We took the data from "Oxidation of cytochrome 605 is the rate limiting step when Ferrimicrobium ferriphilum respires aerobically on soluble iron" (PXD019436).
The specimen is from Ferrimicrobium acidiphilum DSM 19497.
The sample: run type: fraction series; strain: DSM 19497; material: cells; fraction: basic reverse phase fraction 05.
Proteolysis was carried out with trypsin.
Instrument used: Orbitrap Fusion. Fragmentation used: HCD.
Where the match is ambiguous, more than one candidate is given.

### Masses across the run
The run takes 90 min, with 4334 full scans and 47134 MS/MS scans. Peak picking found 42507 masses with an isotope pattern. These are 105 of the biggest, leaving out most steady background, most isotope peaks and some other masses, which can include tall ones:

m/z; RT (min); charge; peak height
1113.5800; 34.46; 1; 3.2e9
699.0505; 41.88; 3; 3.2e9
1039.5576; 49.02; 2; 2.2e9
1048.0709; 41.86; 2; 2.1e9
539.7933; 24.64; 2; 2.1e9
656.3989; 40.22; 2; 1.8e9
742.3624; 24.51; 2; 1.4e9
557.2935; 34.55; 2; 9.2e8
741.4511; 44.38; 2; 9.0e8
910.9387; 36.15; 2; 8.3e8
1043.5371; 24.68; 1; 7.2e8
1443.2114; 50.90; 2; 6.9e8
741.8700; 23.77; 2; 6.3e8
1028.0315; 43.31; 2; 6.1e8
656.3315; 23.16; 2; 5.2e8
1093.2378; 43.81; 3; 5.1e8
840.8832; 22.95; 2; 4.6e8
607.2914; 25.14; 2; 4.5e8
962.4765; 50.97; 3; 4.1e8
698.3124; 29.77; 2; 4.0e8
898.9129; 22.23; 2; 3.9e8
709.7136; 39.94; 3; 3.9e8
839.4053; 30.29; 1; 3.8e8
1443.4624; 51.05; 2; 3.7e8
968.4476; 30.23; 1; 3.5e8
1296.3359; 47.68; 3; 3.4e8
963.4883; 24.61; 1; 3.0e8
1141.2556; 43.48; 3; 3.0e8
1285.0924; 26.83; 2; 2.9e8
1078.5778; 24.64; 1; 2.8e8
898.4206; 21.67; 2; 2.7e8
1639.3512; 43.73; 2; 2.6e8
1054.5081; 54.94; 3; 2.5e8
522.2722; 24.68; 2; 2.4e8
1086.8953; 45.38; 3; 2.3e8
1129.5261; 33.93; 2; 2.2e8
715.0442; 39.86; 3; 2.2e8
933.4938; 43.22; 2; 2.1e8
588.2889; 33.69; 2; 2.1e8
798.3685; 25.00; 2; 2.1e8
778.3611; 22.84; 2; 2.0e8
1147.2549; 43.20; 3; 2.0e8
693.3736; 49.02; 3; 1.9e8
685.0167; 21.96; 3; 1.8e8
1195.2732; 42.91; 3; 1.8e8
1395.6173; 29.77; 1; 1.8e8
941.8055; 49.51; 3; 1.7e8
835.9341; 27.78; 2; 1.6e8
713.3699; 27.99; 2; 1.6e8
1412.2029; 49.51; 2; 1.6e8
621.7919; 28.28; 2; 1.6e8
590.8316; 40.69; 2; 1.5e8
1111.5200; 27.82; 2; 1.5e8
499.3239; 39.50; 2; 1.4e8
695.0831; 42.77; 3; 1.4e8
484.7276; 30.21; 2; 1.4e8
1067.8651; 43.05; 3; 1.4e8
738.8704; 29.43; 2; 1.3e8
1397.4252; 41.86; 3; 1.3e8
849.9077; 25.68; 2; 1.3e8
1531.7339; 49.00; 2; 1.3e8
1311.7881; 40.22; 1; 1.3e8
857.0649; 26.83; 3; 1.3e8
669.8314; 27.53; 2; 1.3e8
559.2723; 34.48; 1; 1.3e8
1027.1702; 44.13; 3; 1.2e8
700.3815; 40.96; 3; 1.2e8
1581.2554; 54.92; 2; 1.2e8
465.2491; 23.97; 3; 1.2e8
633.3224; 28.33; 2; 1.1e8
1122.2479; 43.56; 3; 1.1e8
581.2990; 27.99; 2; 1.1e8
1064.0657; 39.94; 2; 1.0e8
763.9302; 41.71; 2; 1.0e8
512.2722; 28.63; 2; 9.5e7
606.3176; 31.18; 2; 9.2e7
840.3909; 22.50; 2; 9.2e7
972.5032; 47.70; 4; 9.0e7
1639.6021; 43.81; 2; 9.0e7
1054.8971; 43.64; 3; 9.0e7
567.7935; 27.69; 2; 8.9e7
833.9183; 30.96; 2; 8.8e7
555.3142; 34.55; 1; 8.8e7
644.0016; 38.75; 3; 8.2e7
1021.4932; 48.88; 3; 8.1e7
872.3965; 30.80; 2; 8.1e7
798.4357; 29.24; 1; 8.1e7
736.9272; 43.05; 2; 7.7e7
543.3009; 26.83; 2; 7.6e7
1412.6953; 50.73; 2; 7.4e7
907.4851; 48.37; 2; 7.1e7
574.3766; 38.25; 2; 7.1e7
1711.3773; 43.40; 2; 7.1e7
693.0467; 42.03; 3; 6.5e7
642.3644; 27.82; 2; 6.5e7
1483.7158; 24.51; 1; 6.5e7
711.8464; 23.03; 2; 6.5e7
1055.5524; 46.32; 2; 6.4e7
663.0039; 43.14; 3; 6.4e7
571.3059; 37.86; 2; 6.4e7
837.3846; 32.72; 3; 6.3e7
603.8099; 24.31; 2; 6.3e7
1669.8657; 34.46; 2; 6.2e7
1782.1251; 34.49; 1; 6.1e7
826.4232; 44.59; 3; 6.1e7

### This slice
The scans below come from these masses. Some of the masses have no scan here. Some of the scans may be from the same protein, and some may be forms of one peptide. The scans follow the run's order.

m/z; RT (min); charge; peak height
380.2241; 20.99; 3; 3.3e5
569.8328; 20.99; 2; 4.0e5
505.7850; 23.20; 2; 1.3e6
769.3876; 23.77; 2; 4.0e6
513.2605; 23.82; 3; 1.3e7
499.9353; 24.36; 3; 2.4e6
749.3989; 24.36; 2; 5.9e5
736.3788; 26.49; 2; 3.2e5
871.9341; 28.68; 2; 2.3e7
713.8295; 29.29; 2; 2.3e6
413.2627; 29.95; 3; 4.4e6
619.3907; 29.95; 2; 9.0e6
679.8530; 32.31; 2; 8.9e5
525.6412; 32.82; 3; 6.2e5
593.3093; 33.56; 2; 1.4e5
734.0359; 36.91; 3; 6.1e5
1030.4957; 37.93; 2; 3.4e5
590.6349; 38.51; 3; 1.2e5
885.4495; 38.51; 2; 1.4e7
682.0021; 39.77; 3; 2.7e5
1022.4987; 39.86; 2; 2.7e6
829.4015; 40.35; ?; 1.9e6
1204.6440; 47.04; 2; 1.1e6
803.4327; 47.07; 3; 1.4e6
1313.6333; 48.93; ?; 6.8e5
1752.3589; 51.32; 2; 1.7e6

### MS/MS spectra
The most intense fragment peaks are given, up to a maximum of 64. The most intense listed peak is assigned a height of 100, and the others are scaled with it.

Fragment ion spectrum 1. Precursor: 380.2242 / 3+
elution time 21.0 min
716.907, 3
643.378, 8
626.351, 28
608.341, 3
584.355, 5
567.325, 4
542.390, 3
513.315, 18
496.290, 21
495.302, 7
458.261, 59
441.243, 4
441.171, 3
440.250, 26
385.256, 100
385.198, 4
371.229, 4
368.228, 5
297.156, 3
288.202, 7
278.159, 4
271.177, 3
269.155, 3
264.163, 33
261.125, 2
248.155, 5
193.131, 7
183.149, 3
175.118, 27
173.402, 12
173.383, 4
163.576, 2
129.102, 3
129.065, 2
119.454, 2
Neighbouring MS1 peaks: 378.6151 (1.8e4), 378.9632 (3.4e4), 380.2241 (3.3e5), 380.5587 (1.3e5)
Candidate sequences:
- KLESPAQPLR | 0.99
From: Uncharacterized protein (FEAC_03250, A0A0D8FXF9)
Assigned peaks: 175.118 is y1 | 288.202 is y2 | 385.256 is y3 | 193.131 is y3^2+ | 513.315 is y4 | 584.355 is y5 | 371.229 is b3 | 458.261 is b4 | 278.159 is b5^2+ | 626.351 is b6 | 271.177 is y2-NH3 | 368.228 is y3-NH3 | 495.302 is y4-H2O | 496.290 is y4-NH3 | 567.325 is y5-NH3 | 440.250 is b4-H2O | 269.155 is b5-H2O^2+ | 608.341 is b6-H2O | 297.156 is internal PAQ

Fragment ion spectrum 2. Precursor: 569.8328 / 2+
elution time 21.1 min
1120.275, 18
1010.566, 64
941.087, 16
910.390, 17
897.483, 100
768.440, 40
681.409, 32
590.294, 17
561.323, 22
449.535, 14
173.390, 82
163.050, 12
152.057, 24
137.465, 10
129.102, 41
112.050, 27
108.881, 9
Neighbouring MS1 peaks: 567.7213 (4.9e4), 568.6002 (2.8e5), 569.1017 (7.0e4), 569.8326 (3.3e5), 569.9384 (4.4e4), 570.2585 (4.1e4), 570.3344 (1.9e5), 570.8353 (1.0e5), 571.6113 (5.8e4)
Candidate sequences:
- KLESPAQPLR | 0.90
From: Uncharacterized protein (FEAC_03250, A0A0D8FXF9)
Assigned peaks: 681.409 is y6 | 768.440 is y7 | 897.483 is y8 | 1010.566 is y9 | 561.323 is precursor-NH3^2+

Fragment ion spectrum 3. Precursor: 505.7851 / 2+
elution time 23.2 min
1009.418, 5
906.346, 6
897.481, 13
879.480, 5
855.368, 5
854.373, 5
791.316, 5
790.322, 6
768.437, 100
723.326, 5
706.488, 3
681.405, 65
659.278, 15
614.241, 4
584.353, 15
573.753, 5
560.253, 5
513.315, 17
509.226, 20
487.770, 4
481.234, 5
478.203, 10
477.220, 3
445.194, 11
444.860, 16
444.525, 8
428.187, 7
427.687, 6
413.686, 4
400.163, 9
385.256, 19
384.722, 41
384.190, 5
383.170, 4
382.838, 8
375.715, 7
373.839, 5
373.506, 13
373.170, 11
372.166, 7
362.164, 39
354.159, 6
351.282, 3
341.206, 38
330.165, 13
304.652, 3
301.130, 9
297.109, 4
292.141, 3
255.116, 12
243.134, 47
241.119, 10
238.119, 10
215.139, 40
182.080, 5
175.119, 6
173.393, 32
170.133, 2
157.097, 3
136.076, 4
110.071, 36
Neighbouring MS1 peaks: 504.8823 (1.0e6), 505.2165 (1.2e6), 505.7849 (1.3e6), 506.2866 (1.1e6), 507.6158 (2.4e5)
Compared with scan 1, this peptide measures about 128.10 Da lighter. Recurring here: that scan's y1, y3, y4 and y5. Moved by the same mass: scan 1's b3 to 243.134 (b2 here), b4 to 330.165 (b3 here).
Candidate sequences:
- LESPAQPLR | 0.99
From: Uncharacterized protein (FEAC_03250, A0A0D8FXF9)
Assigned peaks: 175.119 is y1 | 385.256 is y3 | 513.315 is y4 | 584.353 is y5 | 681.405 is y6 | 341.206 is y6^2+ | 768.437 is y7 | 384.722 is y7^2+ | 897.481 is y8 | 243.134 is b2 | 330.165 is b3 | 375.715 is y7-H2O^2+ | 215.139 is a2 | 384.190 is internal SPAQ

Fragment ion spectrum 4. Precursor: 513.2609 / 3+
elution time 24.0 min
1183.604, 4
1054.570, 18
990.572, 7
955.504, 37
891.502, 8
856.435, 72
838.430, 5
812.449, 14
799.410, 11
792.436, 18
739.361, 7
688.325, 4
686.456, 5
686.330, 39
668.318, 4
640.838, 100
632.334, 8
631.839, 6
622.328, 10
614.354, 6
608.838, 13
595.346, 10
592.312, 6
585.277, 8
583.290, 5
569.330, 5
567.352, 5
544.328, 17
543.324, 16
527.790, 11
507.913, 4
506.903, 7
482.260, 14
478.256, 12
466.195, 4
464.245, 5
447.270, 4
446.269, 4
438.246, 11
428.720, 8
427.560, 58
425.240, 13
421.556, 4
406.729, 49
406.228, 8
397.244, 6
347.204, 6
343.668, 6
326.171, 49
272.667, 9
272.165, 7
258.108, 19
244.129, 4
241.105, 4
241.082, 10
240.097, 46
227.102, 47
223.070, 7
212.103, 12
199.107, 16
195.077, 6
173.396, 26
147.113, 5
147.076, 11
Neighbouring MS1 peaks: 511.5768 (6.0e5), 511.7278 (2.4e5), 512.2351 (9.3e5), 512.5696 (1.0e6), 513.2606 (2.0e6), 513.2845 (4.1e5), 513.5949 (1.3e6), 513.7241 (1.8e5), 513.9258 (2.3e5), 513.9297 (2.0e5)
Candidate sequences:
- EQPEVVGITM[Oxidation]GPHK | 0.99
From: Ycf48-like protein (FEAC_23920, A0A0D8FUA9)
Assigned peaks: 147.113 is y1 | 438.246 is y4 | 585.277 is y5 | 686.330 is y6 | 343.668 is y6^2+ | 799.410 is y7 | 856.435 is y8 | 428.720 is y8^2+ | 955.504 is y9 | 478.256 is y9^2+ | 1054.570 is y10 | 527.790 is y10^2+ | 1183.604 is y11 | 592.312 is y11^2+ | 640.838 is y12^2+ | 427.560 is y12^3+ | 258.108 is b2 | 739.361 is b7 | 622.328 is y6-CH4SO | 668.318 is y6-H2O | 792.436 is y8-CH4SO | 838.430 is y8-H2O | 891.502 is y9-CH4SO | 990.572 is y10-CH4SO | 608.838 is y12-CH4SO^2+ | 240.097 is b2-H2O | 241.082 is b2-NH3 | 466.195 is b4-H2O | 199.107 is internal PE-CO | 227.102 is internal PE | 326.171 is internal PEV | 425.240 is internal PEVV | 482.260 is internal PEVVG | 595.346 is internal PEVVGI

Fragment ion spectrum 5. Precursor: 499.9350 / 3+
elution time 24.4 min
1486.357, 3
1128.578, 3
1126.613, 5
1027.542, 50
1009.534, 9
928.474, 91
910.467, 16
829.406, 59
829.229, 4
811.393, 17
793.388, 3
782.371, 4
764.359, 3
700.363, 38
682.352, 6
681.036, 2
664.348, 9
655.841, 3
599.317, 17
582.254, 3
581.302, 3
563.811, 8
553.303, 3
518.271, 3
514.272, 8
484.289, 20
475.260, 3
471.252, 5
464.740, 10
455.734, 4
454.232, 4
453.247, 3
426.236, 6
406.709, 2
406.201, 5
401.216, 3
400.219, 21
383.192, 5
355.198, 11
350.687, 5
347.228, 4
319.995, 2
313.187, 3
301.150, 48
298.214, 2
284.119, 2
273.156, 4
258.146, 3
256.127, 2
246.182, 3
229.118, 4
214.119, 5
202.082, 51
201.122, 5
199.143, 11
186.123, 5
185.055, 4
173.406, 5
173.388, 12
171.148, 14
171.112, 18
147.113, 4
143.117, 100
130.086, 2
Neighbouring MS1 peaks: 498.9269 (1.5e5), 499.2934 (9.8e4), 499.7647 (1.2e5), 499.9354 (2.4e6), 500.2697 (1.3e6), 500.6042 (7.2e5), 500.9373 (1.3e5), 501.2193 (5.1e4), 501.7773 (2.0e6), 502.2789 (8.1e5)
Candidate sequences:
- GISNVVVETN[Deamidated]HTVK | 0.99
From: Ycf48-like protein (FEAC_23920, A0A0D8FUA9)
Assigned peaks: 147.113 is y1 | 246.182 is y2 | 347.228 is y3 | 484.289 is y4 | 599.317 is y5 | 700.363 is y6 | 350.687 is y6^2+ | 829.406 is y7 | 928.474 is y8 | 464.740 is y8^2+ | 1027.542 is y9 | 514.272 is y9^2+ | 1126.613 is y10 | 563.811 is y10^2+ | 664.348 is y12^2+ | 171.112 is b2 | 258.146 is b3 | 471.252 is b5 | 130.086 is y1-NH3 | 581.302 is y5-H2O | 682.352 is y6-H2O | 811.393 is y7-H2O | 406.201 is y7-H2O^2+ | 910.467 is y8-H2O | 455.734 is y8-H2O^2+ | 1009.534 is y9-H2O | 655.841 is y12-NH3^2+ | 453.247 is b5-H2O | 454.232 is b5-NH3 | 553.303 is b6-NH3 | 143.117 is a2 | 171.148 is internal VV-CO | 186.123 is internal NV-CO | 199.143 is internal VV | 201.122 is internal IS | 202.082 is internal SN | 214.119 is internal NV | 229.118 is internal VE | 298.214 is internal VVV | 301.150 is internal SNV | 313.187 is internal NVV | 400.219 is internal SNVV

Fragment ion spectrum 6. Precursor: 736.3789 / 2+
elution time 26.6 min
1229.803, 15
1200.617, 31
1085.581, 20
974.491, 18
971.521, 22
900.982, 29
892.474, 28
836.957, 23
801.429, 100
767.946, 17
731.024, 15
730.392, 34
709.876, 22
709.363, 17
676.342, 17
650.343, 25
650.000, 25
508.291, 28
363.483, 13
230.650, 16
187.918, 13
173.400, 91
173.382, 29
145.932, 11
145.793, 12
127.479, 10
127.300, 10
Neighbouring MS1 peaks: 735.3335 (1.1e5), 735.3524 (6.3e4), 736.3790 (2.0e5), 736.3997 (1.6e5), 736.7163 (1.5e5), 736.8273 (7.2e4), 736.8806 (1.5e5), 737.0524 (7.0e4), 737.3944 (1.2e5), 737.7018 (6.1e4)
Candidate sequences:
- ATVDGGGIAGQADAIR | 0.90
From: Small ribosomal subunit protein uS9 (rpsI, A0A0D8FYR6)
Assigned peaks: 730.392 is y7 | 801.429 is y8 | 1085.581 is y12 | 1200.617 is y13 | 650.343 is y14^2+

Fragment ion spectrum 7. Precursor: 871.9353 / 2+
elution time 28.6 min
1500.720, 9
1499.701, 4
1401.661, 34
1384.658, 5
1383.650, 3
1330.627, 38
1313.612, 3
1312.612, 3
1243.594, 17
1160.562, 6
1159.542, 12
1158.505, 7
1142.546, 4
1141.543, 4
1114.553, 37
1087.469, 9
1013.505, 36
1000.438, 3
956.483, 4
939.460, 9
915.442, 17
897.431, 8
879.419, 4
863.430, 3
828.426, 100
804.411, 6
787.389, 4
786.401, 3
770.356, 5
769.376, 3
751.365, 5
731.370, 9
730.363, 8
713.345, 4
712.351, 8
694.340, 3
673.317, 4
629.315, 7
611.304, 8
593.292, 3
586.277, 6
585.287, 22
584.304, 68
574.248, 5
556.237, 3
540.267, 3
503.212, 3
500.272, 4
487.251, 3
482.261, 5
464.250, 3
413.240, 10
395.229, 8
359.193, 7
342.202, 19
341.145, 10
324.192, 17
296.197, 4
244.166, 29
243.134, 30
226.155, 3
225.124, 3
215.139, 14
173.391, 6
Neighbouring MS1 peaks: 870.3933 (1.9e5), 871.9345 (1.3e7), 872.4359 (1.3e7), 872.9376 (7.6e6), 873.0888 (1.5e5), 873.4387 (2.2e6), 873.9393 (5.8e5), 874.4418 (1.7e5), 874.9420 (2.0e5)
Candidate sequences:
- ELVASETGQPFPQDPK | 0.99
From: Pyruvate, phosphate dikinase (ppdK, A0A0D8FS54)
Assigned peaks: 244.166 is y2 | 359.193 is y3 | 487.251 is y4 | 584.304 is y5 | 731.370 is y6 | 828.426 is y7 | 956.483 is y8 | 1013.505 is y9 | 1114.553 is y10 | 1243.594 is y11 | 1330.627 is y12 | 1401.661 is y13 | 1500.720 is y14 | 243.134 is b2 | 342.202 is b3 | 413.240 is b4 | 500.272 is b5 | 629.315 is b6 | 730.363 is b7 | 787.389 is b8 | 915.442 is b9 | 1499.701 is b14 | 226.155 is y2-H2O | 939.460 is y8-NH3 | 1312.612 is y12-H2O | 1313.612 is y12-NH3 | 1383.650 is y13-H2O | 225.124 is b2-H2O | 324.192 is b3-H2O | 395.229 is b4-H2O | 482.261 is b5-H2O | 611.304 is b6-H2O | 712.351 is b7-H2O | 769.376 is b8-H2O | 897.431 is b9-H2O | 1141.543 is b11-H2O | 1142.546 is b11-NH3 | 215.139 is a2 | 341.145 is internal PQD

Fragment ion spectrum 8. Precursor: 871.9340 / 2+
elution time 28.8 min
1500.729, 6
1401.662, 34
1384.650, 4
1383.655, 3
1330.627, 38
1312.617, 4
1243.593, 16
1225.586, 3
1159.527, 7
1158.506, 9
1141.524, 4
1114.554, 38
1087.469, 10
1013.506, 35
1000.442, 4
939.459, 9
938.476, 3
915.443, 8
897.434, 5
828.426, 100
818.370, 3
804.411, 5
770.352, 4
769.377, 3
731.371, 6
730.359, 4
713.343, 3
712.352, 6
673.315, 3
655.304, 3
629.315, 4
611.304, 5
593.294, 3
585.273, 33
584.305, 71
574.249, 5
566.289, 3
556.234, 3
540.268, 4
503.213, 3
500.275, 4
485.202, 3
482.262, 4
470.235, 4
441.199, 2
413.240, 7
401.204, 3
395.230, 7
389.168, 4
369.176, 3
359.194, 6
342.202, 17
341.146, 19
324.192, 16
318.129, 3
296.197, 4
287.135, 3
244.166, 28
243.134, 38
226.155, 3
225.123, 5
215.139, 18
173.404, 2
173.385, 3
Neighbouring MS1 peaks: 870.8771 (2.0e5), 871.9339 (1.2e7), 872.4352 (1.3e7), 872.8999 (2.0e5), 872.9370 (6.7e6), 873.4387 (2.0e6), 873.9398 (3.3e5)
Same precursor as scan 7 and at about the same time. Shared peaks include scan 7's y6, y7, y9, y10, y11, y12, y13 and y14.
Candidate sequences:
- ELVASETGQPFPQDPK | 0.99
From: Pyruvate, phosphate dikinase (ppdK, A0A0D8FS54)
Assigned peaks: 244.166 is y2 | 359.194 is y3 | 584.305 is y5 | 731.371 is y6 | 828.426 is y7 | 1013.506 is y9 | 1114.554 is y10 | 1243.593 is y11 | 1330.627 is y12 | 1401.662 is y13 | 1500.729 is y14 | 243.134 is b2 | 342.202 is b3 | 413.240 is b4 | 500.275 is b5 | 629.315 is b6 | 730.359 is b7 | 915.443 is b9 | 226.155 is y2-H2O | 566.289 is y5-H2O | 938.476 is y8-H2O | 939.459 is y8-NH3 | 470.235 is y8-NH3^2+ | 1225.586 is y11-H2O | 1312.617 is y12-H2O | 1383.655 is y13-H2O | 225.123 is b2-H2O | 324.192 is b3-H2O | 395.230 is b4-H2O | 482.262 is b5-H2O | 611.304 is b6-H2O | 712.352 is b7-H2O | 769.377 is b8-H2O | 897.434 is b9-H2O | 215.139 is a2 | 287.135 is internal TGQ | 318.129 is internal SET | 341.146 is internal PQD | 389.168 is internal ASET | 1384.650 is y13-H2O isotope

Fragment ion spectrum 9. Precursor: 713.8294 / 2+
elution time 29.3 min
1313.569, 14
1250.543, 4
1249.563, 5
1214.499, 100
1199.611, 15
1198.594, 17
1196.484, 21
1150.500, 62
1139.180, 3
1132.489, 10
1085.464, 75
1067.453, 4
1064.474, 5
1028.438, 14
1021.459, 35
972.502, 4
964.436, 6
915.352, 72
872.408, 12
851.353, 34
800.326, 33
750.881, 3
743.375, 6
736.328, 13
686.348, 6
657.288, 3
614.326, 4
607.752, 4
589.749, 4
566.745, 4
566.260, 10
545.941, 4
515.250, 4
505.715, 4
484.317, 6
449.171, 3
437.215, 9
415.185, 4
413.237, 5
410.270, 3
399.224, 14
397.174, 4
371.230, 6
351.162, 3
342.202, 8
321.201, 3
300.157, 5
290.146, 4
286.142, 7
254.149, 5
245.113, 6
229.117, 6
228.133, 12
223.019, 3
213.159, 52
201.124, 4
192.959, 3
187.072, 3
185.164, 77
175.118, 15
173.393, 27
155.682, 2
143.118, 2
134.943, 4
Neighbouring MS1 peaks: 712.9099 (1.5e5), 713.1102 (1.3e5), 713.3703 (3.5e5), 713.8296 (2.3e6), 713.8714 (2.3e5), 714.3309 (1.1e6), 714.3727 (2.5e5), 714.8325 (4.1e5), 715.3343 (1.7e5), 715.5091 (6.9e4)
Candidate sequences:
- IVQ[Deamidated]GIDSM[Oxidation]EFDR | 0.99
From: Pyruvate, phosphate dikinase (ppdK, A0A0D8FS54)
Assigned peaks: 175.118 is y1 | 290.146 is y2 | 437.215 is y3 | 566.260 is y4 | 800.326 is y6 | 915.352 is y7 | 1028.438 is y8 | 1085.464 is y9 | 1214.499 is y10 | 607.752 is y10^2+ | 1313.569 is y11 | 657.288 is y11^2+ | 213.159 is b2 | 342.202 is b3 | 399.224 is b4 | 736.328 is y6-CH4SO | 851.353 is y7-CH4SO | 449.171 is y7-H2O^2+ | 964.436 is y8-CH4SO | 505.715 is y8-H2O^2+ | 1021.459 is y9-CH4SO | 1067.453 is y9-H2O | 1150.500 is y10-CH4SO | 1196.484 is y10-H2O | 1249.563 is y11-CH4SO | 185.164 is a2 | 371.230 is a4 | 187.072 is internal Q[Deamidated]G | 201.124 is internal VQ[Deamidated]-CO | 229.117 is internal VQ[Deamidated] | 286.142 is internal VQ[Deamidated]G | 300.157 is internal Q[Deamidated]GI | 415.185 is internal Q[Deamidated]GID

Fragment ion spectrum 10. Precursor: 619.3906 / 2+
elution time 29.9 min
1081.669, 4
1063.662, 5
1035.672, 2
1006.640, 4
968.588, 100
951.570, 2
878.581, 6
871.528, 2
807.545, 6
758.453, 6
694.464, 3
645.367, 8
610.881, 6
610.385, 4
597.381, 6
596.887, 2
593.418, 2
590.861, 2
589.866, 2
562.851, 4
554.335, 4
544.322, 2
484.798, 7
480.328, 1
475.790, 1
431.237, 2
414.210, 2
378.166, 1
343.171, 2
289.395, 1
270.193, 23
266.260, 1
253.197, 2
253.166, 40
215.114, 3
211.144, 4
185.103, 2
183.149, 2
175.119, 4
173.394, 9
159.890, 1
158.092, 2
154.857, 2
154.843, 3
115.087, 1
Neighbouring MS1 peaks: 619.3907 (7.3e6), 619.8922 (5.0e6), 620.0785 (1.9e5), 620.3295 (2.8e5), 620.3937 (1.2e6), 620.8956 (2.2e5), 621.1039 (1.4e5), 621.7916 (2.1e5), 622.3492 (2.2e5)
Candidate sequences:
- LRPLLTIAQGR | 0.99
From: Ycf48-like protein (FEAC_23920, A0A0D8FUA9)
Assigned peaks: 175.119 is y1 | 431.237 is y4 | 544.322 is y5 | 645.367 is y6 | 758.453 is y7 | 871.528 is y8 | 968.588 is y9 | 484.798 is y9^2+ | 562.851 is y10^2+ | 270.193 is b2 | 480.328 is b4 | 593.418 is b5 | 694.464 is b6 | 807.545 is b7 | 878.581 is b8 | 1006.640 is b9 | 1063.662 is b10 | 158.092 is y1-NH3 | 215.114 is y2-NH3 | 343.171 is y3-NH3 | 414.210 is y4-NH3 | 951.570 is y9-NH3 | 475.790 is y9-H2O^2+ | 554.335 is y10-NH3^2+ | 253.166 is b2-NH3 | 1035.672 is a10 | 610.385 is precursor-H2O^2+ | 610.881 is precursor-NH3^2+ | 183.149 is internal PL-CO | 211.144 is internal PL

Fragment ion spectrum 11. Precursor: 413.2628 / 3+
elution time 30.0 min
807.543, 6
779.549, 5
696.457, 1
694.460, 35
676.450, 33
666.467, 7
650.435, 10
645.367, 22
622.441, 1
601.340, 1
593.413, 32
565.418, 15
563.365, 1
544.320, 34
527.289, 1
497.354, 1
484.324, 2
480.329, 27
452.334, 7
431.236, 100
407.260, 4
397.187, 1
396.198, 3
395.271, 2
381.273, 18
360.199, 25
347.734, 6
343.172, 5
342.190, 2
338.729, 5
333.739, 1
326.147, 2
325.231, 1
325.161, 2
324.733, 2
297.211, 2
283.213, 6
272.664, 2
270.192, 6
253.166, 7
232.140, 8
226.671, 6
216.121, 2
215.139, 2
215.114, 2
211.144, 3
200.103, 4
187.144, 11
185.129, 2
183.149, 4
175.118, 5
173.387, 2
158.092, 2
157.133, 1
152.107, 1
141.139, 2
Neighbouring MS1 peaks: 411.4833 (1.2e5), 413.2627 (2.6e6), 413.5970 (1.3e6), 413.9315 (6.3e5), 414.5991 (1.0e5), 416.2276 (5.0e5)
The same neutral mass as scan 10, at another charge and at about the same time. Recurring here: scan 10's b4, b5, b6, b7, y1, y4, y5 and y6.
Candidate sequences:
- LRPLLTIAQGR | 0.99
From: Ycf48-like protein (FEAC_23920, A0A0D8FUA9)
Assigned peaks: 175.118 is y1 | 232.140 is y2 | 360.199 is y3 | 431.236 is y4 | 216.121 is y4^2+ | 544.320 is y5 | 272.664 is y5^2+ | 645.367 is y6 | 270.192 is b2 | 480.329 is b4 | 593.413 is b5 | 297.211 is b5^2+ | 694.460 is b6 | 347.734 is b6^2+ | 807.543 is b7 | 158.092 is y1-NH3 | 215.114 is y2-NH3 | 342.190 is y3-H2O | 343.172 is y3-NH3 | 527.289 is y5-NH3 | 253.166 is b2-NH3 | 676.450 is b6-H2O | 338.729 is b6-H2O^2+ | 395.271 is b7-H2O^2+ | 452.334 is a4 | 565.418 is a5 | 666.467 is a6 | 779.549 is a7 | 407.260 is precursor-H2O^3+ | 157.133 is internal IA-CO | 183.149 is internal PL-CO | 185.129 is internal IA | 187.144 is internal LT-CO | 200.103 is internal AQ | 211.144 is internal PL | 215.139 is internal LT

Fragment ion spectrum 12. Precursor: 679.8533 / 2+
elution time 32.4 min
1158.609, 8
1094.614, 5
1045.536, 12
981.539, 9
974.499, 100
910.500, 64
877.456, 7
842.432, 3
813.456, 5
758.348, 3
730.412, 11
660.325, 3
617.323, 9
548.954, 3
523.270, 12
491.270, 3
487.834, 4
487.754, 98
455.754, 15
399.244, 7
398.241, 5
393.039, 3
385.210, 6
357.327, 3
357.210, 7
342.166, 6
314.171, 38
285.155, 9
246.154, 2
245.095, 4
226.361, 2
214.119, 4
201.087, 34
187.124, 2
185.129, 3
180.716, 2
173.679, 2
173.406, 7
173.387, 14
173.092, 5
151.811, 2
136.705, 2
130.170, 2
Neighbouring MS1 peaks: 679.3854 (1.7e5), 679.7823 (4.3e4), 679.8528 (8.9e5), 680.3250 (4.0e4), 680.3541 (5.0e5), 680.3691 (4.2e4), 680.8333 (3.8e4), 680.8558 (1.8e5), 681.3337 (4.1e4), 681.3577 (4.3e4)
Candidate sequences:
- AELAPM[Oxidation]IEEIAR | 0.99
From: Stress responsive A/B barrel domain protein (FEAC_00240, A0A0D8FXT5)
Assigned peaks: 246.154 is y2 | 617.323 is y5 | 730.412 is y6 | 877.456 is y7 | 974.499 is y8 | 487.754 is y8^2+ | 1045.536 is y9 | 523.270 is y9^2+ | 1158.609 is y10 | 201.087 is b2 | 314.171 is b3 | 385.210 is b4 | 910.500 is y8-CH4SO | 455.754 is y8-CH4SO^2+ | 981.539 is y9-CH4SO | 491.270 is y9-CH4SO^2+ | 1094.614 is y10-CH4SO | 173.092 is a2 | 185.129 is internal LA | 245.095 is internal PM[Oxidation]

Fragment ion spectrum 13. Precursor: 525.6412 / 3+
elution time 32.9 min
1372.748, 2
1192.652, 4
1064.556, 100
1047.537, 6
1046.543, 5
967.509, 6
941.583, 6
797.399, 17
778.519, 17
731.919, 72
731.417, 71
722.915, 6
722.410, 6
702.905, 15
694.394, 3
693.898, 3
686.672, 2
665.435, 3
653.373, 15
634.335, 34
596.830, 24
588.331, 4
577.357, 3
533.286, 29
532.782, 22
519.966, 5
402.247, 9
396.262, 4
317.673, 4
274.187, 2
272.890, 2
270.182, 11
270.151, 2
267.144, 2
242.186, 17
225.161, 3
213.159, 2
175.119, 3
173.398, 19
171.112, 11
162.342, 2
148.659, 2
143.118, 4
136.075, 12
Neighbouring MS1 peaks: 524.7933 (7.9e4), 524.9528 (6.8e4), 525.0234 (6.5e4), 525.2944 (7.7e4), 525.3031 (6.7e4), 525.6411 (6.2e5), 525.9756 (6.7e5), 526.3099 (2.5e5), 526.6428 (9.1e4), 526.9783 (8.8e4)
Candidate sequences:
- LGVLKPGLYTMQVR | 0.99
From: Pyruvate, phosphate dikinase (ppdK, A0A0D8FS54)
Assigned peaks: 175.119 is y1 | 274.187 is y2 | 402.247 is y3 | 533.286 is y4 | 267.144 is y4^2+ | 634.335 is y5 | 317.673 is y5^2+ | 797.399 is y6 | 967.509 is y8 | 1064.556 is y9 | 532.782 is y9^2+ | 1192.652 is y10 | 596.830 is y10^2+ | 653.373 is y11^2+ | 702.905 is y12^2+ | 731.417 is y13^2+ | 171.112 is b2 | 270.182 is b3 | 665.435 is b7 | 778.519 is b8 | 941.583 is b9 | 1046.543 is y9-H2O | 1047.537 is y9-NH3 | 693.898 is y12-H2O^2+ | 694.394 is y12-NH3^2+ | 722.410 is y13-H2O^2+ | 143.118 is a2 | 242.186 is a3 | 519.966 is precursor-NH3^3+ | 213.159 is internal VL | 396.262 is internal LKPG | 136.075 is immonium Y | 722.915 is y13-H2O^2+ isotope | 731.919 is y13^2+ isotope

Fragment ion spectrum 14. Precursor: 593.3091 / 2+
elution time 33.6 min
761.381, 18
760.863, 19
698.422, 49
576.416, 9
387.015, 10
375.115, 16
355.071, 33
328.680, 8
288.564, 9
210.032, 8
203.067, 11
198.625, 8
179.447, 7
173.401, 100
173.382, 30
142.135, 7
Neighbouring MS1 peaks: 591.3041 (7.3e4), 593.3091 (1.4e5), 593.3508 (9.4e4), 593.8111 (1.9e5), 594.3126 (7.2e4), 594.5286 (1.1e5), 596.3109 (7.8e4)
Candidate sequences:
- SDGDIPAELLR | 0.85
From: Pyruvate, phosphate dikinase (ppdK, A0A0D8FS54)
Assigned peaks: 698.422 is y6 | 203.067 is b2 | 375.115 is b4

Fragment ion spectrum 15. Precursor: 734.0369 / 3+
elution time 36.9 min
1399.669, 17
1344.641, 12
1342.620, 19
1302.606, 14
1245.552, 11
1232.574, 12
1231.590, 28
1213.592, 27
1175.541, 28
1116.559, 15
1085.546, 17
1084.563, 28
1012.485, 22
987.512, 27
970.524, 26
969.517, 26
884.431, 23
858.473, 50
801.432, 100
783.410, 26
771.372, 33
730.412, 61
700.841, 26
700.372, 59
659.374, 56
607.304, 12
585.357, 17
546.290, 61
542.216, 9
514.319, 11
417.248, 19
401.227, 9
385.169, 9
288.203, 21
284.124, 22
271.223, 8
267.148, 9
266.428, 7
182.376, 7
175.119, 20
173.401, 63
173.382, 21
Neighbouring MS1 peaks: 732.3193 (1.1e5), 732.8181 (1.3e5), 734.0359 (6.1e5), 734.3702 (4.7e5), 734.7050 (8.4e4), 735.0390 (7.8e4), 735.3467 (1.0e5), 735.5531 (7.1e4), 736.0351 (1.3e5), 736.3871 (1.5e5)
Candidate sequences:
- RMILADTPADEEQALEELR | 0.99
From: Pyruvate, phosphate dikinase (ppdK, A0A0D8FS54)
Assigned peaks: 175.119 is y1 | 288.203 is y2 | 417.248 is y3 | 546.290 is y4 | 659.374 is y5 | 730.412 is y6 | 858.473 is y7 | 987.512 is y8 | 1116.559 is y9 | 1231.590 is y10 | 1302.606 is y11 | 1399.669 is y12 | 514.319 is b4 | 585.357 is b5 | 801.432 is b7 | 969.517 is b9 | 1084.563 is b10 | 1213.592 is b11 | 607.304 is b11^2+ | 1342.620 is b12 | 771.372 is b14^2+ | 783.410 is b7-H2O | 284.124 is internal PAD | 970.524 is b9 isotope

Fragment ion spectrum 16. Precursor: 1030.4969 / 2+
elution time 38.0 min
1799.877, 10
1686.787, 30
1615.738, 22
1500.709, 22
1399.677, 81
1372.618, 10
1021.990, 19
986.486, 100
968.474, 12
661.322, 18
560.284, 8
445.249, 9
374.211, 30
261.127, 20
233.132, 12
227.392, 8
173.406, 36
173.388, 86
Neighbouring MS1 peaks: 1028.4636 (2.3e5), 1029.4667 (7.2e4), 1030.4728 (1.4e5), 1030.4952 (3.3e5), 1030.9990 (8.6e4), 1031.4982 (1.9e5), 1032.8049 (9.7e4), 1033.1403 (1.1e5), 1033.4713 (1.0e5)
Relative to scan 15, the neutral mass is about 140.11 Da lighter. Shared peaks include that scan's y12. Shifted by that mass: that scan's b4 to 374.211 (b3 here), b5 to 445.249 (b4 here), b7 to 661.322 (b6 here).
Candidate sequences:
- M[Oxidation]ILADTPADEEQALEELR | 0.90
From: Pyruvate, phosphate dikinase (ppdK, A0A0D8FS54)
Assigned peaks: 1399.677 is y12 | 1500.709 is y13 | 1615.738 is y14 | 1686.787 is y15 | 1799.877 is y16 | 261.127 is b2 | 374.211 is b3 | 445.249 is b4 | 560.284 is b5 | 661.322 is b6 | 233.132 is a2 | 1021.990 is precursor-NH3^2+

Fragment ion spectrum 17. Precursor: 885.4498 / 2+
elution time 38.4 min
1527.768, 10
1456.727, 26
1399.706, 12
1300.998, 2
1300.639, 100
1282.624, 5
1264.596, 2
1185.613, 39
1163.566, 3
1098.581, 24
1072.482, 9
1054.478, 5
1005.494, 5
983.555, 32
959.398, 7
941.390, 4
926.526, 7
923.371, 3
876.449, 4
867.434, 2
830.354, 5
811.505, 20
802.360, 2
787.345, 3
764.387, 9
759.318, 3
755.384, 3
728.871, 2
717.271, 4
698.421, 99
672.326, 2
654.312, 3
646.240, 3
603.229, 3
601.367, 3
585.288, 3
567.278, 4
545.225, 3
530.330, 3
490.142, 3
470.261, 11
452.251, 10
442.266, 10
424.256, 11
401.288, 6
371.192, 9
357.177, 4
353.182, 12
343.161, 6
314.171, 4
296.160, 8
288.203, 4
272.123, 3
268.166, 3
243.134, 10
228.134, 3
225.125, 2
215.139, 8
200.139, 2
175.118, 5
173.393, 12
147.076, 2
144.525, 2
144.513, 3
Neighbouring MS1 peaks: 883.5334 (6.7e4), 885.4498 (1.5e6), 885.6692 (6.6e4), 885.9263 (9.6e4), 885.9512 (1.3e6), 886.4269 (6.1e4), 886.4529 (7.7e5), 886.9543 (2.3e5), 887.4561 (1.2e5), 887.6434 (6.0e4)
Relative to scan 14, this peptide measures about 584.28 Da heavier. Recurring here: that scan's y6. Shifted by that mass: that scan's b2 to 787.345 (b8 here), b4 to 959.398 (b10 here).
Candidate sequences:
- ELAGVDSDGDIPAELLR | 0.99
From: Pyruvate, phosphate dikinase (ppdK, A0A0D8FS54)
Assigned peaks: 175.118 is y1 | 288.203 is y2 | 401.288 is y3 | 530.330 is y4 | 601.367 is y5 | 698.421 is y6 | 811.505 is y7 | 926.526 is y8 | 983.555 is y9 | 1098.581 is y10 | 1185.613 is y11 | 1300.639 is y12 | 1399.706 is y13 | 1456.727 is y14 | 728.871 is y14^2+ | 1527.768 is y15 | 764.387 is y15^2+ | 243.134 is b2 | 314.171 is b3 | 371.192 is b4 | 470.261 is b5 | 585.288 is b6 | 672.326 is b7 | 787.345 is b8 | 959.398 is b10 | 1072.482 is b11 | 1282.624 is y12-H2O | 755.384 is y15-H2O^2+ | 225.125 is b2-H2O | 296.160 is b3-H2O | 353.182 is b4-H2O | 452.251 is b5-H2O | 567.278 is b6-H2O | 654.312 is b7-H2O | 941.390 is b10-H2O | 1054.478 is b11-H2O | 215.139 is a2 | 442.266 is a5 | 876.449 is precursor-H2O^2+ | 228.134 is internal AGV | 272.123 is internal GVD | 343.161 is internal AGVD

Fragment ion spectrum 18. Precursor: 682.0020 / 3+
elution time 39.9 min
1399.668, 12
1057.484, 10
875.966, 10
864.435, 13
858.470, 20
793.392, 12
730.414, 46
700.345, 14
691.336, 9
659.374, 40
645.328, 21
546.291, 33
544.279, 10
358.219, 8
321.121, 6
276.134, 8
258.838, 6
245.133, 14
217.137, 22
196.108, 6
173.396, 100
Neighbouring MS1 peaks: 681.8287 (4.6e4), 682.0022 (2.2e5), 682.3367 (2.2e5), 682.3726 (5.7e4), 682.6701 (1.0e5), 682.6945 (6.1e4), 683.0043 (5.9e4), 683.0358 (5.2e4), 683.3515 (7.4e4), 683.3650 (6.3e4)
Against scan 16, the neutral mass is about 16.00 Da lighter. Recurring here: that scan's y12. Shifted by that mass: that scan's b2 to 245.133, b3 to 358.219, b5 to 544.279, b6 to 645.328.
Candidate sequences:
- MILADTPADEEQALEELR | 0.99
From: Pyruvate, phosphate dikinase (ppdK, A0A0D8FS54)
Assigned peaks: 546.291 is y4 | 659.374 is y5 | 730.414 is y6 | 858.470 is y7 | 1399.668 is y12 | 700.345 is y12^2+ | 245.133 is b2 | 358.219 is b3 | 544.279 is b5 | 645.328 is b6 | 1057.484 is b10 | 691.336 is y12-H2O^2+ | 217.137 is a2

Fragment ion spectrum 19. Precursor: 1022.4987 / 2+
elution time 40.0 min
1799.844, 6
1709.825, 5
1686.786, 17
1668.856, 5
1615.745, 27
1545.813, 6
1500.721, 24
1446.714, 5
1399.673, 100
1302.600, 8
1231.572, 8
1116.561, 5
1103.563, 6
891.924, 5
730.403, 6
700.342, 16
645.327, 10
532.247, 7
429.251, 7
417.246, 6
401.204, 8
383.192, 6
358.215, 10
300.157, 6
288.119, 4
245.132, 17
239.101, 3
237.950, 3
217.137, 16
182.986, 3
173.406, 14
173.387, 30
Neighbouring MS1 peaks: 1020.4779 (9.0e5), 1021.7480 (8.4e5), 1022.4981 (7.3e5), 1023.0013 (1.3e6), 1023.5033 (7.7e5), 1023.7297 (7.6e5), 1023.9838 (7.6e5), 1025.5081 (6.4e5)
Same neutral mass as scan 18, at another charge and at about the same time. The peaks in common include that scan's b2, b3, b6, y6, y12 and y12^2+.
Candidate sequences:
- MILADTPADEEQALEELR | 0.99
From: Pyruvate, phosphate dikinase (ppdK, A0A0D8FS54)
Assigned peaks: 417.246 is y3 | 730.403 is y6 | 1116.561 is y9 | 1231.572 is y10 | 1302.600 is y11 | 1399.673 is y12 | 700.342 is y12^2+ | 1500.721 is y13 | 1615.745 is y14 | 1686.786 is y15 | 1799.844 is y16 | 245.132 is b2 | 358.215 is b3 | 429.251 is b4 | 645.327 is b6 | 891.924 is y16-NH3^2+ | 217.137 is a2 | 288.119 is internal ADT | 300.157 is internal LAD | 401.204 is internal LADT

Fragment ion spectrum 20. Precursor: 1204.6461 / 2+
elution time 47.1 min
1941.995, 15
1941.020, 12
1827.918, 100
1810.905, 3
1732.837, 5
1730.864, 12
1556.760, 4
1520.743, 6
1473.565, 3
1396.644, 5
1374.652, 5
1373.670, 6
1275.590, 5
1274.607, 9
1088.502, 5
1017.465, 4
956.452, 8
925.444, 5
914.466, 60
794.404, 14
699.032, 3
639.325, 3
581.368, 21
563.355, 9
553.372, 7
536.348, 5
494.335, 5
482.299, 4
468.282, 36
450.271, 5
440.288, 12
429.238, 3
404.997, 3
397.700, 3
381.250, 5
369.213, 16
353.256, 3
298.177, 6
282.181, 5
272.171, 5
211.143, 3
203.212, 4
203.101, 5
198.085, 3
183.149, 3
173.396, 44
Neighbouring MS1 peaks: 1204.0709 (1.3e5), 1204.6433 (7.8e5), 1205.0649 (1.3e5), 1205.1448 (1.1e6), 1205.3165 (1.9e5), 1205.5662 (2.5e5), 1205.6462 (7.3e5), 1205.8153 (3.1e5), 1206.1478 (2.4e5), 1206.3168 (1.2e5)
Candidate sequences:
- SPLAVLPPLFVASVENANTSEPR | 0.90
From: HPP family protein (FEAC_27320, A0A0D8FQI5)
Assigned peaks: 272.171 is y2 | 1017.465 is y9 | 1274.607 is y12 | 1373.670 is y13 | 1520.743 is y14 | 1730.864 is y16 | 1827.918 is y17 | 914.466 is y17^2+ | 1941.020 is y18 | 298.177 is b3 | 369.213 is b4 | 468.282 is b5 | 581.368 is b6 | 1810.905 is y17-NH3 | 450.271 is b5-H2O | 563.355 is b6-H2O | 440.288 is a5 | 553.372 is a6 | 183.149 is internal PL-CO | 211.143 is internal PL | 282.181 is internal PLA | 381.250 is internal PLAV | 494.335 is internal PLAVL

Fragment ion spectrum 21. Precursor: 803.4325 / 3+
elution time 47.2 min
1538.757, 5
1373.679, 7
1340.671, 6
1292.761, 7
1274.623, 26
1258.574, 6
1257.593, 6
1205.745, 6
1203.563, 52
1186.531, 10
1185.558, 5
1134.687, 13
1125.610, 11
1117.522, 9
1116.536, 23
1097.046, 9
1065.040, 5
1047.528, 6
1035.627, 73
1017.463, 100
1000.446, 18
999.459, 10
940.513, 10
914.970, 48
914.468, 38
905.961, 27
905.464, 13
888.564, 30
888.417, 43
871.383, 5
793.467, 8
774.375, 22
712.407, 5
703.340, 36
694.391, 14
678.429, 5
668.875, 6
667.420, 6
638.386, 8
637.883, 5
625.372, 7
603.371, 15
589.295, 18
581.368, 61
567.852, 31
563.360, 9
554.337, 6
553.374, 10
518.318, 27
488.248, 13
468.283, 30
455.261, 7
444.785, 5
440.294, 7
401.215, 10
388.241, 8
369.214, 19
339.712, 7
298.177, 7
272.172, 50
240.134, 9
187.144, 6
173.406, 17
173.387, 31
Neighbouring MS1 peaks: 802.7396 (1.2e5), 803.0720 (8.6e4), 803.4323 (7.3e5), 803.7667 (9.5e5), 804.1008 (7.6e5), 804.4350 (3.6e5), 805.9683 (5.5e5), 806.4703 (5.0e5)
The same neutral mass as scan 20, at another charge and at about the same time. Shared peaks include that scan's b3, b4, b5, b6, y2, y9, y13 and y17^2+.
Candidate sequences:
- SPLAVLPPLFVASVENANTSEPR | 0.90
- PSLAVLPPLFVASVENANTSEPR | 0.05
Two adjacent residues could be the other way round.
From: HPP family protein (FEAC_27320, A0A0D8FQI5)
Assigned peaks for the leading candidate: 272.172 is y2 | 401.215 is y3 | 488.248 is y4 | 589.295 is y5 | 703.340 is y6 | 774.375 is y7 | 888.417 is y8 | 1017.463 is y9 | 1116.536 is y10 | 1203.563 is y11 | 1373.679 is y13 | 914.468 is y17^2+ | 298.177 is b3 | 369.214 is b4 | 468.283 is b5 | 581.368 is b6 | 888.564 is b9 | 1035.627 is b10 | 1134.687 is b11 | 1292.761 is b13 | 999.459 is y9-H2O | 1185.558 is y11-H2O | 1186.531 is y11-NH3 | 905.464 is y17-H2O^2+ | 905.961 is y17-NH3^2+ | 563.360 is b6-H2O | 553.374 is a6 | 554.337 is internal PPLFV | 625.372 is internal PPLFVA | 914.970 is y17^2+ isotope

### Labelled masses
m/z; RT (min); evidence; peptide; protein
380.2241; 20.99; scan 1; KLESPAQPLR; Uncharacterized protein (A0A0D8FXF9)
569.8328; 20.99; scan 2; KLESPAQPLR; Uncharacterized protein (A0A0D8FXF9)
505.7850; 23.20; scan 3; LESPAQPLR; Uncharacterized protein (A0A0D8FXF9)
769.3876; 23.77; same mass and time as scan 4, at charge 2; EQPEVVGITM[Oxidation]GPHK; Ycf48-like protein (A0A0D8FUA9)
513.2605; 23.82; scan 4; EQPEVVGITM[Oxidation]GPHK; Ycf48-like protein (A0A0D8FUA9)
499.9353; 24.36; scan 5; GISNVVVETN[Deamidated]HTVK; Ycf48-like protein (A0A0D8FUA9)
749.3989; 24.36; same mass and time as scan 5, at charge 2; GISNVVVETN[Deamidated]HTVK; Ycf48-like protein (A0A0D8FUA9)
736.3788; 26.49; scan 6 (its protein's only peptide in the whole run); ATVDGGGIAGQADAIR; rpsI (rests on one peptide)
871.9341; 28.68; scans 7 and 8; ELVASETGQPFPQDPK; ppdK
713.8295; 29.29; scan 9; IVQ[Deamidated]GIDSM[Oxidation]EFDR; ppdK
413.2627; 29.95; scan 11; LRPLLTIAQGR; Ycf48-like protein (A0A0D8FUA9)
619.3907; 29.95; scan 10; LRPLLTIAQGR; Ycf48-like protein (A0A0D8FUA9)
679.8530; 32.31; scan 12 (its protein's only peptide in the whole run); AELAPM[Oxidation]IEEIAR; Stress responsive A/B barrel domain protein (A0A0D8FXT5) (rests on one peptide)
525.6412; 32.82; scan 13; LGVLKPGLYTMQVR; ppdK
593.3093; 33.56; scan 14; SDGDIPAELLR; ppdK
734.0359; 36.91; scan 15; RMILADTPADEEQALEELR; ppdK
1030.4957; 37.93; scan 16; M[Oxidation]ILADTPADEEQALEELR; ppdK
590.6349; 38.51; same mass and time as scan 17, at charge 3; ELAGVDSDGDIPAELLR; ppdK
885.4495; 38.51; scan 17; ELAGVDSDGDIPAELLR; ppdK
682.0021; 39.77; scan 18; MILADTPADEEQALEELR; ppdK
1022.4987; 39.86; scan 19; MILADTPADEEQALEELR; ppdK
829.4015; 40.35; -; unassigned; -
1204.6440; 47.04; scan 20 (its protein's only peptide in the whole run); SPLAVLPPLFVASVENANTSEPR; HPP family protein (A0A0D8FQI5) (rests on one peptide)
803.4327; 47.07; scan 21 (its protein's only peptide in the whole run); SPLAVLPPLFVASVENANTSEPR; HPP family protein (A0A0D8FQI5) (rests on one peptide)
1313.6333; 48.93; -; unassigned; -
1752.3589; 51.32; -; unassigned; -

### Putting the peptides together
- Scans 1, 2 and 3: 2 peptides of Uncharacterized protein (FEAC_03250, A0A0D8FXF9). These scans cover residues 32-41 of its 68 residues.
- Scans 4, 5, 10 and 11: 3 peptides of Ycf48-like protein (FEAC_23920, A0A0D8FUA9). These scans cover residues 110-120 and 287-314 of its 414 residues.
- Scans 7, 8, 9, 13, 14, 15, 16, 17, 18 and 19: 7 peptides of Pyruvate, phosphate dikinase (ppdK, A0A0D8FS54). These scans cover residues 145-156, 163-179, 187-202, 577-595 and 670-683 of its 873 residues.